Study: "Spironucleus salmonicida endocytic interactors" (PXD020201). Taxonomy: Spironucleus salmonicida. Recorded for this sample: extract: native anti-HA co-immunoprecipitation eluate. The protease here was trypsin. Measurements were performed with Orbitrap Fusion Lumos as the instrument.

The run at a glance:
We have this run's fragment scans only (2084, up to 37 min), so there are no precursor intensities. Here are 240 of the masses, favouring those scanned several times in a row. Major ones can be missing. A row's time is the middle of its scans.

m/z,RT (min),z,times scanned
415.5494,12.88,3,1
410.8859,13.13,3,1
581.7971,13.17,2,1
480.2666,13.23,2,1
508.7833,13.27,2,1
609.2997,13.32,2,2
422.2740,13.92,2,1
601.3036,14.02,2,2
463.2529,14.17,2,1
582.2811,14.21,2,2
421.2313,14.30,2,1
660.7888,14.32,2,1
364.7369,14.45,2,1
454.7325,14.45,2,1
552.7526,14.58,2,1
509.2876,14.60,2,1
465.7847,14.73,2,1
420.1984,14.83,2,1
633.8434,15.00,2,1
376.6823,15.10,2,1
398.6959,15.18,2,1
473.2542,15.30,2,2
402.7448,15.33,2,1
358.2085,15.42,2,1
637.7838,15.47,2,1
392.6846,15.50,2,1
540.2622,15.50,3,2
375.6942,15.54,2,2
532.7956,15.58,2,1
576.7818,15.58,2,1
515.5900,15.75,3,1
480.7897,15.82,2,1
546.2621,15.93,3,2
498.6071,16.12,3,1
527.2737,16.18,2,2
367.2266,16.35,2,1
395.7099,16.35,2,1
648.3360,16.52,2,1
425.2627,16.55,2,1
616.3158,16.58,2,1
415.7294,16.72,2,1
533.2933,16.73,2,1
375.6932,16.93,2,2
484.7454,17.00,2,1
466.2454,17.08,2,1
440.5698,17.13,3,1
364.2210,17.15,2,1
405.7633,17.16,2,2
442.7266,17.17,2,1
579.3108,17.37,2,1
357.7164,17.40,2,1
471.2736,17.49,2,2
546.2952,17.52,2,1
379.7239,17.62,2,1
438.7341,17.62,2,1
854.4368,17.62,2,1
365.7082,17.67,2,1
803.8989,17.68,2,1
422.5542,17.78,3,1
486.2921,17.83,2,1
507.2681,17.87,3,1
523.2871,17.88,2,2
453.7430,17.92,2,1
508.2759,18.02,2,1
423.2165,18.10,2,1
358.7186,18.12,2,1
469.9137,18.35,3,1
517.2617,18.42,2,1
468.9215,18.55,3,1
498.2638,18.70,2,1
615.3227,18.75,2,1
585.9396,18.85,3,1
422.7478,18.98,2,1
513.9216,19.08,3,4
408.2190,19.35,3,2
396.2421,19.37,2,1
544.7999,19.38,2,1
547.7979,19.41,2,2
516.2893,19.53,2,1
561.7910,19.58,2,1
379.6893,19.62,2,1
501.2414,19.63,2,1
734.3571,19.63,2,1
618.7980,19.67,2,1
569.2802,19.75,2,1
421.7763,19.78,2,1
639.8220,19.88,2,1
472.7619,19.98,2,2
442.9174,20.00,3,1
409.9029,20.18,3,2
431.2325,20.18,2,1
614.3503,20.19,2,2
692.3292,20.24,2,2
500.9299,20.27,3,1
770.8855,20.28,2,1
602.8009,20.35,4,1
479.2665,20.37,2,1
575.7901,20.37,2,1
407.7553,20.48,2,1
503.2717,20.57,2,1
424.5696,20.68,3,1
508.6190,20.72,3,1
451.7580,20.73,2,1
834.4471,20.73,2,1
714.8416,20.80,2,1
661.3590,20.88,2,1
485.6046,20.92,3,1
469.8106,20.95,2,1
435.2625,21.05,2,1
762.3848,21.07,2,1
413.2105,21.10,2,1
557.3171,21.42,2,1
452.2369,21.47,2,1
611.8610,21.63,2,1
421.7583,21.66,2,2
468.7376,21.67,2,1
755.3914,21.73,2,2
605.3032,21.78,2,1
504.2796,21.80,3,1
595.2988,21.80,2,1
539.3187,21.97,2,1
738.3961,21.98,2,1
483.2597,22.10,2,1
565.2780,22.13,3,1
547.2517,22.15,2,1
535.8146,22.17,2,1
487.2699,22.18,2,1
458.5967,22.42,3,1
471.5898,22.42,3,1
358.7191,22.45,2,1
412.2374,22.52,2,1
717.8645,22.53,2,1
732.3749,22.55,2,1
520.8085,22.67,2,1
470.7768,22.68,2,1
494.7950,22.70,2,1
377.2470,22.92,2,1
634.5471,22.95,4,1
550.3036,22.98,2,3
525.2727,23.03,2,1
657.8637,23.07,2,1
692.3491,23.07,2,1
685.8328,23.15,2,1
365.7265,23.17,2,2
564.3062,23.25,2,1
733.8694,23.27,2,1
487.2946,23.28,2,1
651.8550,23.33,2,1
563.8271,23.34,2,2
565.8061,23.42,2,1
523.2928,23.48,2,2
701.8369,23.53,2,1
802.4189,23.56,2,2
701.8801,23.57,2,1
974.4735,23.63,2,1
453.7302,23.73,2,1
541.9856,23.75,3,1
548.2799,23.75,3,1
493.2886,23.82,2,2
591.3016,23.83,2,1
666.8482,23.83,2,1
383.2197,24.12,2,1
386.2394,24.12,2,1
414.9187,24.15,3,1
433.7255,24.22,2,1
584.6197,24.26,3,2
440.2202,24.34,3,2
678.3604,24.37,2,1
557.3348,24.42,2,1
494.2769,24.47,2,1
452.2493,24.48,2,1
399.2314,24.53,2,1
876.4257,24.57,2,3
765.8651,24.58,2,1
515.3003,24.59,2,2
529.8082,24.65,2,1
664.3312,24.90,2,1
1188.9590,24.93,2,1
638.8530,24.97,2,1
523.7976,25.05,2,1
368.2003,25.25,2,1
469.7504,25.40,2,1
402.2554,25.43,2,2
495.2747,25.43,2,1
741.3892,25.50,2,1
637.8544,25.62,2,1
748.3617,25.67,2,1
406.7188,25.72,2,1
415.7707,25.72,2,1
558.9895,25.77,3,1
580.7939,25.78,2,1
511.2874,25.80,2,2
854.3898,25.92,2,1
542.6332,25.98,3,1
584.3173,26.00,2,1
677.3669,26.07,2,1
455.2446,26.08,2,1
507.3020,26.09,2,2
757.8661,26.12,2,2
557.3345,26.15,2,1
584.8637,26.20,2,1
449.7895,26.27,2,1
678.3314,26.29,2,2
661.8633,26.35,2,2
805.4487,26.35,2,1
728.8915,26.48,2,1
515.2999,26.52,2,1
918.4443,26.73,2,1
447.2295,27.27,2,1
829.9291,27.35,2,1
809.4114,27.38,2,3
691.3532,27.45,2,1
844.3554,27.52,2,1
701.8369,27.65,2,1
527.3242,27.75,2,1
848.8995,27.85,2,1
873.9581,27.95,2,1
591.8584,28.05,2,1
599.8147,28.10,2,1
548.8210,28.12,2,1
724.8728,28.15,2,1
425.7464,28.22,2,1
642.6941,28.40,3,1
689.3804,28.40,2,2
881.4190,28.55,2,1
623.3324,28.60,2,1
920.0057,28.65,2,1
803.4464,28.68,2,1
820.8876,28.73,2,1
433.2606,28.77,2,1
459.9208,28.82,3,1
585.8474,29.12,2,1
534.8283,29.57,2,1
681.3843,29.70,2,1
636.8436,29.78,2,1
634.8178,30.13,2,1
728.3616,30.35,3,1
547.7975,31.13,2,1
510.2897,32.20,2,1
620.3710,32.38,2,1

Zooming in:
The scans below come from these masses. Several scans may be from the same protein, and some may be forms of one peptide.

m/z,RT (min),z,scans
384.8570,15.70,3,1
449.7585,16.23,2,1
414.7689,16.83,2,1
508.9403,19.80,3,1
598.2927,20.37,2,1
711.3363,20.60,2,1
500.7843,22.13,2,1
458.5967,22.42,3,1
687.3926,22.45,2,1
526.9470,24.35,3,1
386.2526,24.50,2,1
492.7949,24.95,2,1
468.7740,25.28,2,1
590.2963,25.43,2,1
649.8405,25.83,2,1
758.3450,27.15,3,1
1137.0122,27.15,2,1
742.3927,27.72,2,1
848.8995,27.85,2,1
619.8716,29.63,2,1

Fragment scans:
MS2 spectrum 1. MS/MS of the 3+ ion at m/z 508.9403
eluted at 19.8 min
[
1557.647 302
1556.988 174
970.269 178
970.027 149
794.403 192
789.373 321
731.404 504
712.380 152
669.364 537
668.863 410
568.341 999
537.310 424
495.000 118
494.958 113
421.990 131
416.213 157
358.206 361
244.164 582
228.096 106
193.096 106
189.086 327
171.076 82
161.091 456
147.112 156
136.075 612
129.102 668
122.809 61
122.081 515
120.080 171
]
Putative peptide: TSGYTGKVYPINPK (confidence 99%)
Labelled peaks: 129.10 = y1-H2O; 136.08 = immonium Y; 147.11 = y1; 161.09 = a2; 171.08 = b2-H2O; 189.09 = b2; 228.10 = b3-H2O; 244.16 = y2; 358.21 = y3; 568.34 = y5; 668.86 = y12 2+; 669.36 = y12 2+ 13C; 712.38 = y13 2+; 731.40 = y6; 794.40 = b8

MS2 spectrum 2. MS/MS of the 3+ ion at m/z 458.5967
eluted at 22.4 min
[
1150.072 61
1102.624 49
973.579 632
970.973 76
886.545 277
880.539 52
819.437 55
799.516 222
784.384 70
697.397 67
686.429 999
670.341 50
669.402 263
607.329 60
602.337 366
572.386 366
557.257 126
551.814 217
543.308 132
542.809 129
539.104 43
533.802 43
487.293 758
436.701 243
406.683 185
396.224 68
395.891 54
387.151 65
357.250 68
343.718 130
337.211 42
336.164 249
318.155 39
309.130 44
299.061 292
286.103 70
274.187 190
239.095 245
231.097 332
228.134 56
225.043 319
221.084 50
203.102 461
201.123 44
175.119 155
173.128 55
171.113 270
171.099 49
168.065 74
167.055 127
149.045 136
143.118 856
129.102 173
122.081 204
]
Putative peptide: GLTESSINLGKVR (confidence 99%)
Labelled peaks: 143.12 = a2; 171.11 = b2; 173.13 = int SI-CO; 175.12 = y1; 201.12 = int SI; 203.10 = int TE-CO; 228.13 = int IN; 231.10 = int TE; 274.19 = y2; 343.72 = y6 2+; 487.29 = y9 2+; 542.81 = y10-H2O 2+; 543.31 = y10-H2O 2+ 13C; 551.81 = y10 2+; 557.26 = b6-H2O; 572.39 = y5; 602.34 = y11 2+; 669.40 = y6-NH3; 670.34 = b7-H2O; 686.43 = y6; 784.38 = b8-H2O; 799.52 = y7; 886.55 = y8; 973.58 = y9; 1102.62 = y10

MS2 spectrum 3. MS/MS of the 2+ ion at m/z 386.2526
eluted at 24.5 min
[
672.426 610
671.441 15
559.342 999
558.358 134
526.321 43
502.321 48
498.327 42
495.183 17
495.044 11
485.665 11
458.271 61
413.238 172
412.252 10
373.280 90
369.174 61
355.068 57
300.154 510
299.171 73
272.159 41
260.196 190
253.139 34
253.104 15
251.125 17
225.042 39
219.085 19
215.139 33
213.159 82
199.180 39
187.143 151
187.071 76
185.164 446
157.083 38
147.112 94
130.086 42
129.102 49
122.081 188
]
Putative peptide: VLGELIK (confidence 99%)
Labelled peaks: 129.10 = y1-H2O; 130.09 = y1-NH3; 147.11 = y1; 185.16 = a2; 187.07 = int GE; 213.16 = b2; 260.20 = y2; 300.15 = int LGE; 373.28 = y3; 413.24 = int LGEL; 502.32 = y4; 559.34 = y5; 672.43 = y6

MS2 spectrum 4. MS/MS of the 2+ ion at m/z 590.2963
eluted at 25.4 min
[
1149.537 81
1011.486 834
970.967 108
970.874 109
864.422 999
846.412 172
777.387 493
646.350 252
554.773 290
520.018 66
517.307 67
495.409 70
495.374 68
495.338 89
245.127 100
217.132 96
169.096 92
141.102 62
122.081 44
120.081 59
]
Putative peptide: APFSMEQITR (confidence 99%)
Labelled peaks: 120.08 = immonium F; 141.10 = a2; 169.10 = b2; 217.13 = int PF-CO; 245.13 = int PF; 517.31 = y4; 554.77 = y9 2+; 646.35 = y5; 777.39 = y6; 846.41 = y7-H2O; 864.42 = y7; 1011.49 = y8

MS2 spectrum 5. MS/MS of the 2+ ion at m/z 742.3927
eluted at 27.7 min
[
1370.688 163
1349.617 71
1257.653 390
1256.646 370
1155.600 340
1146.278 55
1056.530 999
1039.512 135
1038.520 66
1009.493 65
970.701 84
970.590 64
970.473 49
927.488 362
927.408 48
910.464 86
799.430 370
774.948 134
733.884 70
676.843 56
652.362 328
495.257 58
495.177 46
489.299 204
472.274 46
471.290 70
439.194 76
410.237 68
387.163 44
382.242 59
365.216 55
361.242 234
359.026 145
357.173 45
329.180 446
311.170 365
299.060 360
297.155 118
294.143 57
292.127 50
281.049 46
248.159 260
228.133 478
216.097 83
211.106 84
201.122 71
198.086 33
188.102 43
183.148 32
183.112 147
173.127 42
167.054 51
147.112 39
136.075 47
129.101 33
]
Putative peptide: INTVEQFYQITK (confidence 99%)
Labelled peaks: 129.10 = y1-H2O; 136.08 = immonium Y; 147.11 = y1; 173.13 = int TV-CO; 183.11 = int TV-H2O; 188.10 = int NT-CO; 198.09 = int NT-H2O; 201.12 = int TV; 211.11 = b2-NH3; 216.10 = int NT; 228.13 = b2; 248.16 = y2; 292.13 = int YQ; 311.17 = b3-H2O; 329.18 = b3; 357.17 = int VEQ; 361.24 = y3; 410.24 = b4-H2O; 439.19 = int QFY; 471.29 = y4-H2O; 472.27 = y4-NH3; 489.30 = y4; 652.36 = y5; 676.84 = y11-H2O 2+; 799.43 = y6; 910.46 = y7-NH3; 927.49 = y7; 1038.52 = y8-H2O; 1039.51 = y8-NH3; 1056.53 = y8; 1155.60 = y9; 1256.65 = y10; 1257.65 = y10 13C; 1370.69 = y11

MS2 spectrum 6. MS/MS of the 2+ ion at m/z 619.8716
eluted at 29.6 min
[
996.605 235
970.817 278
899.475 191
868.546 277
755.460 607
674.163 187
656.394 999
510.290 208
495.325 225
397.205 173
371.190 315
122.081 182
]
Putative peptide: IEQIVPLDAIK (confidence 90%)
Labelled peaks: 371.19 = b3; 397.21 = int PLDA; 510.29 = int PLDAI; 656.39 = y6; 755.46 = y7; 868.55 = y8; 996.61 = y9

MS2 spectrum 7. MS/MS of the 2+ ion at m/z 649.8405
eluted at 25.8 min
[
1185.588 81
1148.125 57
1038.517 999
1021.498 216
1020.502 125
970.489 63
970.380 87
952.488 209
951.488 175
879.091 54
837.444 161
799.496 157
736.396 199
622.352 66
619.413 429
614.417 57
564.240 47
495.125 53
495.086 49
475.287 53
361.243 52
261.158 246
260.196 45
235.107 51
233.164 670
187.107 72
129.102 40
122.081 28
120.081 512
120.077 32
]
Putative peptide: LFSNTNFNTLK (confidence 99%)
Labelled peaks: 120.08 = immonium F; 129.10 = y1-H2O; 233.16 = a2; 235.11 = int FS; 260.20 = y2; 261.16 = b2; 361.24 = y3; 475.29 = y4; 622.35 = y5; 736.40 = y6; 837.44 = y7; 951.49 = y8; 952.49 = y8 13C; 1020.50 = y9-H2O; 1021.50 = y9-NH3; 1038.52 = y9; 1185.59 = y10

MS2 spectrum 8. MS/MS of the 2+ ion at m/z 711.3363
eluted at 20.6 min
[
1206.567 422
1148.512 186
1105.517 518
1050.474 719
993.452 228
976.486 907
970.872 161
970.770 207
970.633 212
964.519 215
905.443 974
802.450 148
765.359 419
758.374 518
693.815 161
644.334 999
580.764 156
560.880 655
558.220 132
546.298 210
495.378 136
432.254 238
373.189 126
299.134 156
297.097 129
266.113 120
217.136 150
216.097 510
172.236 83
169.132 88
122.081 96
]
Putative peptide: TNTEAFNPDAVSR (confidence 99%)
Labelled peaks: 216.10 = b2; 299.13 = b3-H2O; 432.25 = y4; 644.33 = y6; 758.37 = y7; 905.44 = y8; 976.49 = y9; 1105.52 = y10; 1206.57 = y11

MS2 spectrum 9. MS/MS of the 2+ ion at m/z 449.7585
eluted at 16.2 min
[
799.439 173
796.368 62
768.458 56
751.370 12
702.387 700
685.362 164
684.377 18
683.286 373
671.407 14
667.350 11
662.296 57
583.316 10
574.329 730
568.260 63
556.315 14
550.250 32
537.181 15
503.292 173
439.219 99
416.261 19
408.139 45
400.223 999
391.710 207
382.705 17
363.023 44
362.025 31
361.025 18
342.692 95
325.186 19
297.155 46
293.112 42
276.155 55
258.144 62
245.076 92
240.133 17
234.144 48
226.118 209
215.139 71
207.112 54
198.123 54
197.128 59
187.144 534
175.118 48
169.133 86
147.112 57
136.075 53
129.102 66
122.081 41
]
Putative peptide: VPQASQLR (confidence 99%)
Labelled peaks: 169.13 = a2; 175.12 = y1; 197.13 = b2; 198.12 = int PQ-CO; 226.12 = int PQ; 297.16 = int PQA; 325.19 = b3; 342.69 = y6-H2O 2+; 391.71 = y7-NH3 2+; 400.22 = y7 2+; 416.26 = y3; 503.29 = y4; 556.32 = y5-H2O; 574.33 = y5; 684.38 = y6-H2O; 685.36 = y6-NH3; 702.39 = y6; 799.44 = y7

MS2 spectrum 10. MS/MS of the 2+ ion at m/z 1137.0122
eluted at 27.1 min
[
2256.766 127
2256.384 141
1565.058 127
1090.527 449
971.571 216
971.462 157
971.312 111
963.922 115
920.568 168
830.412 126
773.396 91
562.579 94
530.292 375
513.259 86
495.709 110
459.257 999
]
Putative peptide: LAGFTTSDM(ox)QDPYGGWAPNTK (confidence 90%)
Labelled peaks: 459.26 = y4; 513.26 = y5-NH3; 530.29 = y5; 773.40 = y7; 830.41 = y8; 1090.53 = y10

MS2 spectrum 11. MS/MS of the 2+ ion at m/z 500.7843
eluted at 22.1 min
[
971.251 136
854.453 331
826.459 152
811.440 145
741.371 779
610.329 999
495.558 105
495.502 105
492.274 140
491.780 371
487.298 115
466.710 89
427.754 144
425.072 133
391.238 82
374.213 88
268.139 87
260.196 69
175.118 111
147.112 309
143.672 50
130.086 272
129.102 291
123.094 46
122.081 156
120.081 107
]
Putative peptide: QRPLDMLK (confidence 90%)
Labelled peaks: 129.10 = y1-H2O; 130.09 = y1-NH3; 147.11 = y1; 260.20 = y2; 268.14 = b2-NH3; 374.21 = y3-NH3; 391.24 = y3; 491.78 = prec-H2O 2+; 492.27 = prec-NH3 2+; 610.33 = b5; 741.37 = b6; 826.46 = a7; 854.45 = b7

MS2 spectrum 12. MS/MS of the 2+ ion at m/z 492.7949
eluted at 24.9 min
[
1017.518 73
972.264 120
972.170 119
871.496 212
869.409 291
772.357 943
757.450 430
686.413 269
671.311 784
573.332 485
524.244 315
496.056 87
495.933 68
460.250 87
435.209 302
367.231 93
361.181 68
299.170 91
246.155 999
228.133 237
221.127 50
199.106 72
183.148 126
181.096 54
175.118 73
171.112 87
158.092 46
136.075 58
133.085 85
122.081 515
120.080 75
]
Putative peptide: INAILEGVR (confidence 99%)
Labelled peaks: 158.09 = y1-NH3; 175.12 = y1; 228.13 = b2; 299.17 = b3; 460.25 = y4; 573.33 = y5; 686.41 = y6; 757.45 = y7; 871.50 = y8

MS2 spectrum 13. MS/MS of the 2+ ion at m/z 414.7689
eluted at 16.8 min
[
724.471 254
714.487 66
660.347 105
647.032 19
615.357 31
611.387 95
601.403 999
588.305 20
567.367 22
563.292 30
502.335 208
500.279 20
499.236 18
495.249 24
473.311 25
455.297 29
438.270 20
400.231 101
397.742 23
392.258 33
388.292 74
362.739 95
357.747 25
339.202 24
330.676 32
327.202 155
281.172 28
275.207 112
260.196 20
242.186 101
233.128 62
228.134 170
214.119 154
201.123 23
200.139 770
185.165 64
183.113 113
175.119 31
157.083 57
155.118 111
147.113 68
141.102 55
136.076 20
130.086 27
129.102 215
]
Putative peptide: NIVNLKK (confidence 99%)
Labelled peaks: 129.10 = y1-H2O; 130.09 = y1-NH3; 147.11 = y1; 200.14 = a2; 214.12 = int VN; 228.13 = b2; 242.19 = int LK; 275.21 = y2; 327.20 = b3; 357.75 = y6 2+; 388.29 = y3; 455.30 = int VNLK; 502.34 = y4; 601.40 = y5; 714.49 = y6

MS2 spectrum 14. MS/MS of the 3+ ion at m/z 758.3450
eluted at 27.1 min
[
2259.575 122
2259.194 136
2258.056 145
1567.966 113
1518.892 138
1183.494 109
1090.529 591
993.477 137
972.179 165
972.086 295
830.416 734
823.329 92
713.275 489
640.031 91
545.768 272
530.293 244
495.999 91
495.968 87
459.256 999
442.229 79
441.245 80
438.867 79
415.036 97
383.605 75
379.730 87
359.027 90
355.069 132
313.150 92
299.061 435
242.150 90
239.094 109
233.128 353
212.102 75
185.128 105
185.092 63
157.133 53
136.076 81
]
Same neutral mass as scan 10, at another charge and at about the same time. The peaks in common include that scan's y4, y5, y8 and y10.
Putative peptide: LAGFTTSDM(ox)QDPYGGWAPNTK (confidence 90%)
Labelled peaks: 136.08 = immonium Y; 157.13 = a2; 185.13 = b2; 212.10 = int PN; 242.15 = b3; 313.15 = int PNT; 441.25 = y4-H2O; 442.23 = y4-NH3; 459.26 = y4; 530.29 = y5; 545.77 = y10 2+; 830.42 = y8; 993.48 = y9; 1090.53 = y10; 1183.49 = b11

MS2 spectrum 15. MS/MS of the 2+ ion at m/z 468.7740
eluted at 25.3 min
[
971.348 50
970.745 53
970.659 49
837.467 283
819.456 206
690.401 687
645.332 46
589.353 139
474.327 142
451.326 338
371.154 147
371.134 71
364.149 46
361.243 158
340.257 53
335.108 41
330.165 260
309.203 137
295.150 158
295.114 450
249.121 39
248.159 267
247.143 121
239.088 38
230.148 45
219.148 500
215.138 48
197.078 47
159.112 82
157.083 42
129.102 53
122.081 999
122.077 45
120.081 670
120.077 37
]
Putative peptide: VFTDIITK (confidence 99%)
Labelled peaks: 120.08 = immonium F; 129.10 = y1-H2O; 215.14 = int IT; 219.15 = a2; 230.15 = y2-H2O; 247.14 = b2; 248.16 = y2; 249.12 = int FT; 330.17 = int TDI; 361.24 = y3; 364.15 = int FTD; 474.33 = y4; 589.35 = y5; 690.40 = y6; 819.46 = y7-H2O; 837.47 = y7

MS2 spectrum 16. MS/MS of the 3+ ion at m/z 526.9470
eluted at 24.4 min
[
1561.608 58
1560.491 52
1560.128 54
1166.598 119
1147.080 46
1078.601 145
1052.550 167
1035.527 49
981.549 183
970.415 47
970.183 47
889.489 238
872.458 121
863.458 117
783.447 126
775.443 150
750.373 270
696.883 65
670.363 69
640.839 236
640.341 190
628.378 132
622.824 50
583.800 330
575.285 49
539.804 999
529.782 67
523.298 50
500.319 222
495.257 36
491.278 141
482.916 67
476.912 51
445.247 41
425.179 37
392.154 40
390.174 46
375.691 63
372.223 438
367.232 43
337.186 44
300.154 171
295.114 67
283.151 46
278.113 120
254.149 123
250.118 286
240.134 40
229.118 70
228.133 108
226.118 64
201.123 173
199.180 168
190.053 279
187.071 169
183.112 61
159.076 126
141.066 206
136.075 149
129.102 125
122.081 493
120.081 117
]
Putative peptide: ADLLNYNFQKPQK (confidence 99%)
Labelled peaks: 120.08 = immonium F; 129.10 = y1-H2O; 136.08 = immonium Y; 159.08 = a2; 187.07 = b2; 300.15 = b3; 372.22 = y3; 390.17 = int NFQ; 392.15 = int NYN; 425.18 = int YNF; 445.25 = y7 2+; 500.32 = y4; 575.29 = y9-NH3 2+; 583.80 = y9 2+; 628.38 = y5; 640.34 = y10 2+; 640.84 = y10 2+ 13C; 696.88 = y11 2+; 775.44 = y6; 872.46 = y7-NH3; 889.49 = y7; 1035.53 = y8-NH3; 1052.55 = y8; 1166.60 = y9

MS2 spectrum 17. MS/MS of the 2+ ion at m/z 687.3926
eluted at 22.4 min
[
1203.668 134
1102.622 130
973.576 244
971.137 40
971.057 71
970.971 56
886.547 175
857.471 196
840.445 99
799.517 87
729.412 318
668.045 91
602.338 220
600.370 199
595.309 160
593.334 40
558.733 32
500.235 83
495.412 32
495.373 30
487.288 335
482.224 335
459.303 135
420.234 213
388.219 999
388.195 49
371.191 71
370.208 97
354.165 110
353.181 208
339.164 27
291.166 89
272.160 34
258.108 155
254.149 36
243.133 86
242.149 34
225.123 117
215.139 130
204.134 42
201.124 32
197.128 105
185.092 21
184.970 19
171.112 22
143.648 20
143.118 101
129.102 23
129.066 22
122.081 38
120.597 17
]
Same neutral mass as scan 2, at another charge and at about the same time. Shared peaks include that scan's b2, y7, y8, y9, y9 2+, y10 and y11 2+.
Putative peptide: GLTESSINLGKVR (confidence 99%)
Labelled peaks: 143.12 = a2; 171.11 = b2; 254.15 = b3-H2O; 272.16 = b3; 459.30 = y4; 487.29 = y9 2+; 593.33 = y11-H2O 2+; 602.34 = y11 2+; 799.52 = y7; 886.55 = y8; 973.58 = y9; 1102.62 = y10; 1203.67 = y11

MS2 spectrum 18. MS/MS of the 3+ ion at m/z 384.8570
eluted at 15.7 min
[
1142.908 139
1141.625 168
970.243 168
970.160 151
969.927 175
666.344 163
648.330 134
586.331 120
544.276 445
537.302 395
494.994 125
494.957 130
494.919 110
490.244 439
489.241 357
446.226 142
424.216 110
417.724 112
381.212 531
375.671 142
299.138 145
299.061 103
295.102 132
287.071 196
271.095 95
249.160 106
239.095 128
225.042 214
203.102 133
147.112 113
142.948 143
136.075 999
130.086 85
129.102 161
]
Putative peptide: KTDTYYYAK (confidence 99%)
Labelled peaks: 129.10 = y1-H2O; 130.09 = y1-NH3; 136.08 = immonium Y; 147.11 = y1; 381.21 = y3; 446.23 = b4; 544.28 = y4

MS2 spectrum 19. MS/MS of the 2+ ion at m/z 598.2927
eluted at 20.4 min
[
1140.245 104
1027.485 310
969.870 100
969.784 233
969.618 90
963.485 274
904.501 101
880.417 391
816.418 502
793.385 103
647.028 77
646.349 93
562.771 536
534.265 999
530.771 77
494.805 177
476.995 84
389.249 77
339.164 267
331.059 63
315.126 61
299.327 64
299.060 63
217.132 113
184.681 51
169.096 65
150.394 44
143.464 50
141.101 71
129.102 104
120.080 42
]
Against scan 4, the neutral mass is about 15.99 Da heavier. Shared peaks include scan 4's b2 and y5. Moved by the same mass, divided by the ion's charge: scan 4's y6 to 793.39, y7 to 880.42, y8 to 1027.49, y9 2+ to 562.77.
Putative peptide: APFSM(ox)EQITR (confidence 99%)
Labelled peaks: 120.08 = immonium F; 141.10 = a2; 169.10 = b2; 389.25 = y3; 530.77 = y9-CH4SO 2+; 562.77 = y9 2+; 646.35 = y5; 793.39 = y6; 816.42 = y7-CH4SO; 880.42 = y7; 963.49 = y8-CH4SO; 1027.49 = y8

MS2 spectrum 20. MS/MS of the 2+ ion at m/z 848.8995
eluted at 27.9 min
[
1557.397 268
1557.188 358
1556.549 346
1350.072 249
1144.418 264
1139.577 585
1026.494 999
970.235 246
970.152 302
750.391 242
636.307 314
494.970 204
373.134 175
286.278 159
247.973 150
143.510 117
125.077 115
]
Putative peptide: ANDEQLNYLFEQGR (confidence 60%) / another sequence or form (confidence 40%)
Labelled peaks: 373.13 = int DEQ; 636.31 = y5; 1026.49 = y8; 1139.58 = y9

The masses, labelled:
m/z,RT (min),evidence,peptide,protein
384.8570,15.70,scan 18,KTDTYYYAK,Uncharacterized protein (V6M2Z3)
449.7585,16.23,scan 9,VPQASQLR,Vacuolar ATP synthase subunit d (V6LF31)
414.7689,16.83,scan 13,NIVNLKK,Vacuolar ATP synthase subunit d (V6LF31)
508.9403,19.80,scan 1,TSGYTGKVYPINPK,Acetyl-CoA synthetase (K7R1J6)
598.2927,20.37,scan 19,APFSM(ox)EQITR,A-type flavoprotein (V6LVZ9)
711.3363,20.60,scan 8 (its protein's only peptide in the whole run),TNTEAFNPDAVSR,Alanine aminotransferase (A0A9P8LPU8) (rests on one peptide)
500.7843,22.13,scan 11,QRPLDMLK,Uncharacterized protein (V6M2Z3)
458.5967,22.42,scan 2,GLTESSINLGKVR,Aminoacyl-histidine dipeptidase (V6LIP5)
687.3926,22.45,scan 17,GLTESSINLGKVR,Aminoacyl-histidine dipeptidase (V6LIP5)
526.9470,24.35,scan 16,ADLLNYNFQKPQK,Vacuolar ATP synthase subunit d (V6LF31)
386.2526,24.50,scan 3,VLGELIK,Aminoacyl-histidine dipeptidase (V6LIP5)
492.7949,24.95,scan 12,INAILEGVR,Acetyl-CoA synthetase (K7R1J6)
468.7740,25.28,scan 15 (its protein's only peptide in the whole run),VFTDIITK,Uncharacterized protein (V6LB14) (rests on one peptide)
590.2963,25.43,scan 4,APFSMEQITR,A-type flavoprotein (V6LVZ9)
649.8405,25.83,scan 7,LFSNTNFNTLK,Acetyl-CoA synthetase (K7R1J6)
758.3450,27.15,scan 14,LAGFTTSDM(ox)QDPYGGWAPNTK,Aminoacyl-histidine dipeptidase (V6LIP5)
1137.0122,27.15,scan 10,LAGFTTSDM(ox)QDPYGGWAPNTK,Aminoacyl-histidine dipeptidase (V6LIP5)
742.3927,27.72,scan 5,INTVEQFYQITK,Aminoacyl-histidine dipeptidase (V6LIP5)
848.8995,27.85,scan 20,ANDEQLNYLFEQGR (uncertain),"A-type flavoprotein (V6LVZ9), if the peptide is right"
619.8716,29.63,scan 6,IEQIVPLDAIK,A-type flavoprotein (V6LVZ9)

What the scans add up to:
- Scans 1, 7 and 12: 3 peptides of Acetyl-CoA synthetase (SS50377_17557, K7R1J6). These scans cover residues 35-48, 287-297 and 654-662 of its 713 residues.
- Scans 2, 3, 5, 10, 14 and 17: 4 peptides of Aminoacyl-histidine dipeptidase (SS50377_15464, V6LIP5). These scans cover residues 285-291, 346-358, 394-414 and 478-489 of its 497 residues.
- Scans 4, 6 and 19: 2 peptides of A-type flavoprotein (SS50377_15013, V6LVZ9). These scans cover residues 54-74 of its 401 residues. Scan 20 may belong here too.
- Scans 9, 13 and 16: 3 peptides of Vacuolar ATP synthase subunit d (SS50377_17202, V6LF31). These scans cover residues 62-69, 228-240 and 349-355 of its 355 residues.
- Scans 11 and 18: 2 peptides of Uncharacterized protein (SS50377_12328, V6M2Z3). These scans cover residues 21-29 and 88-95 of its 324 residues.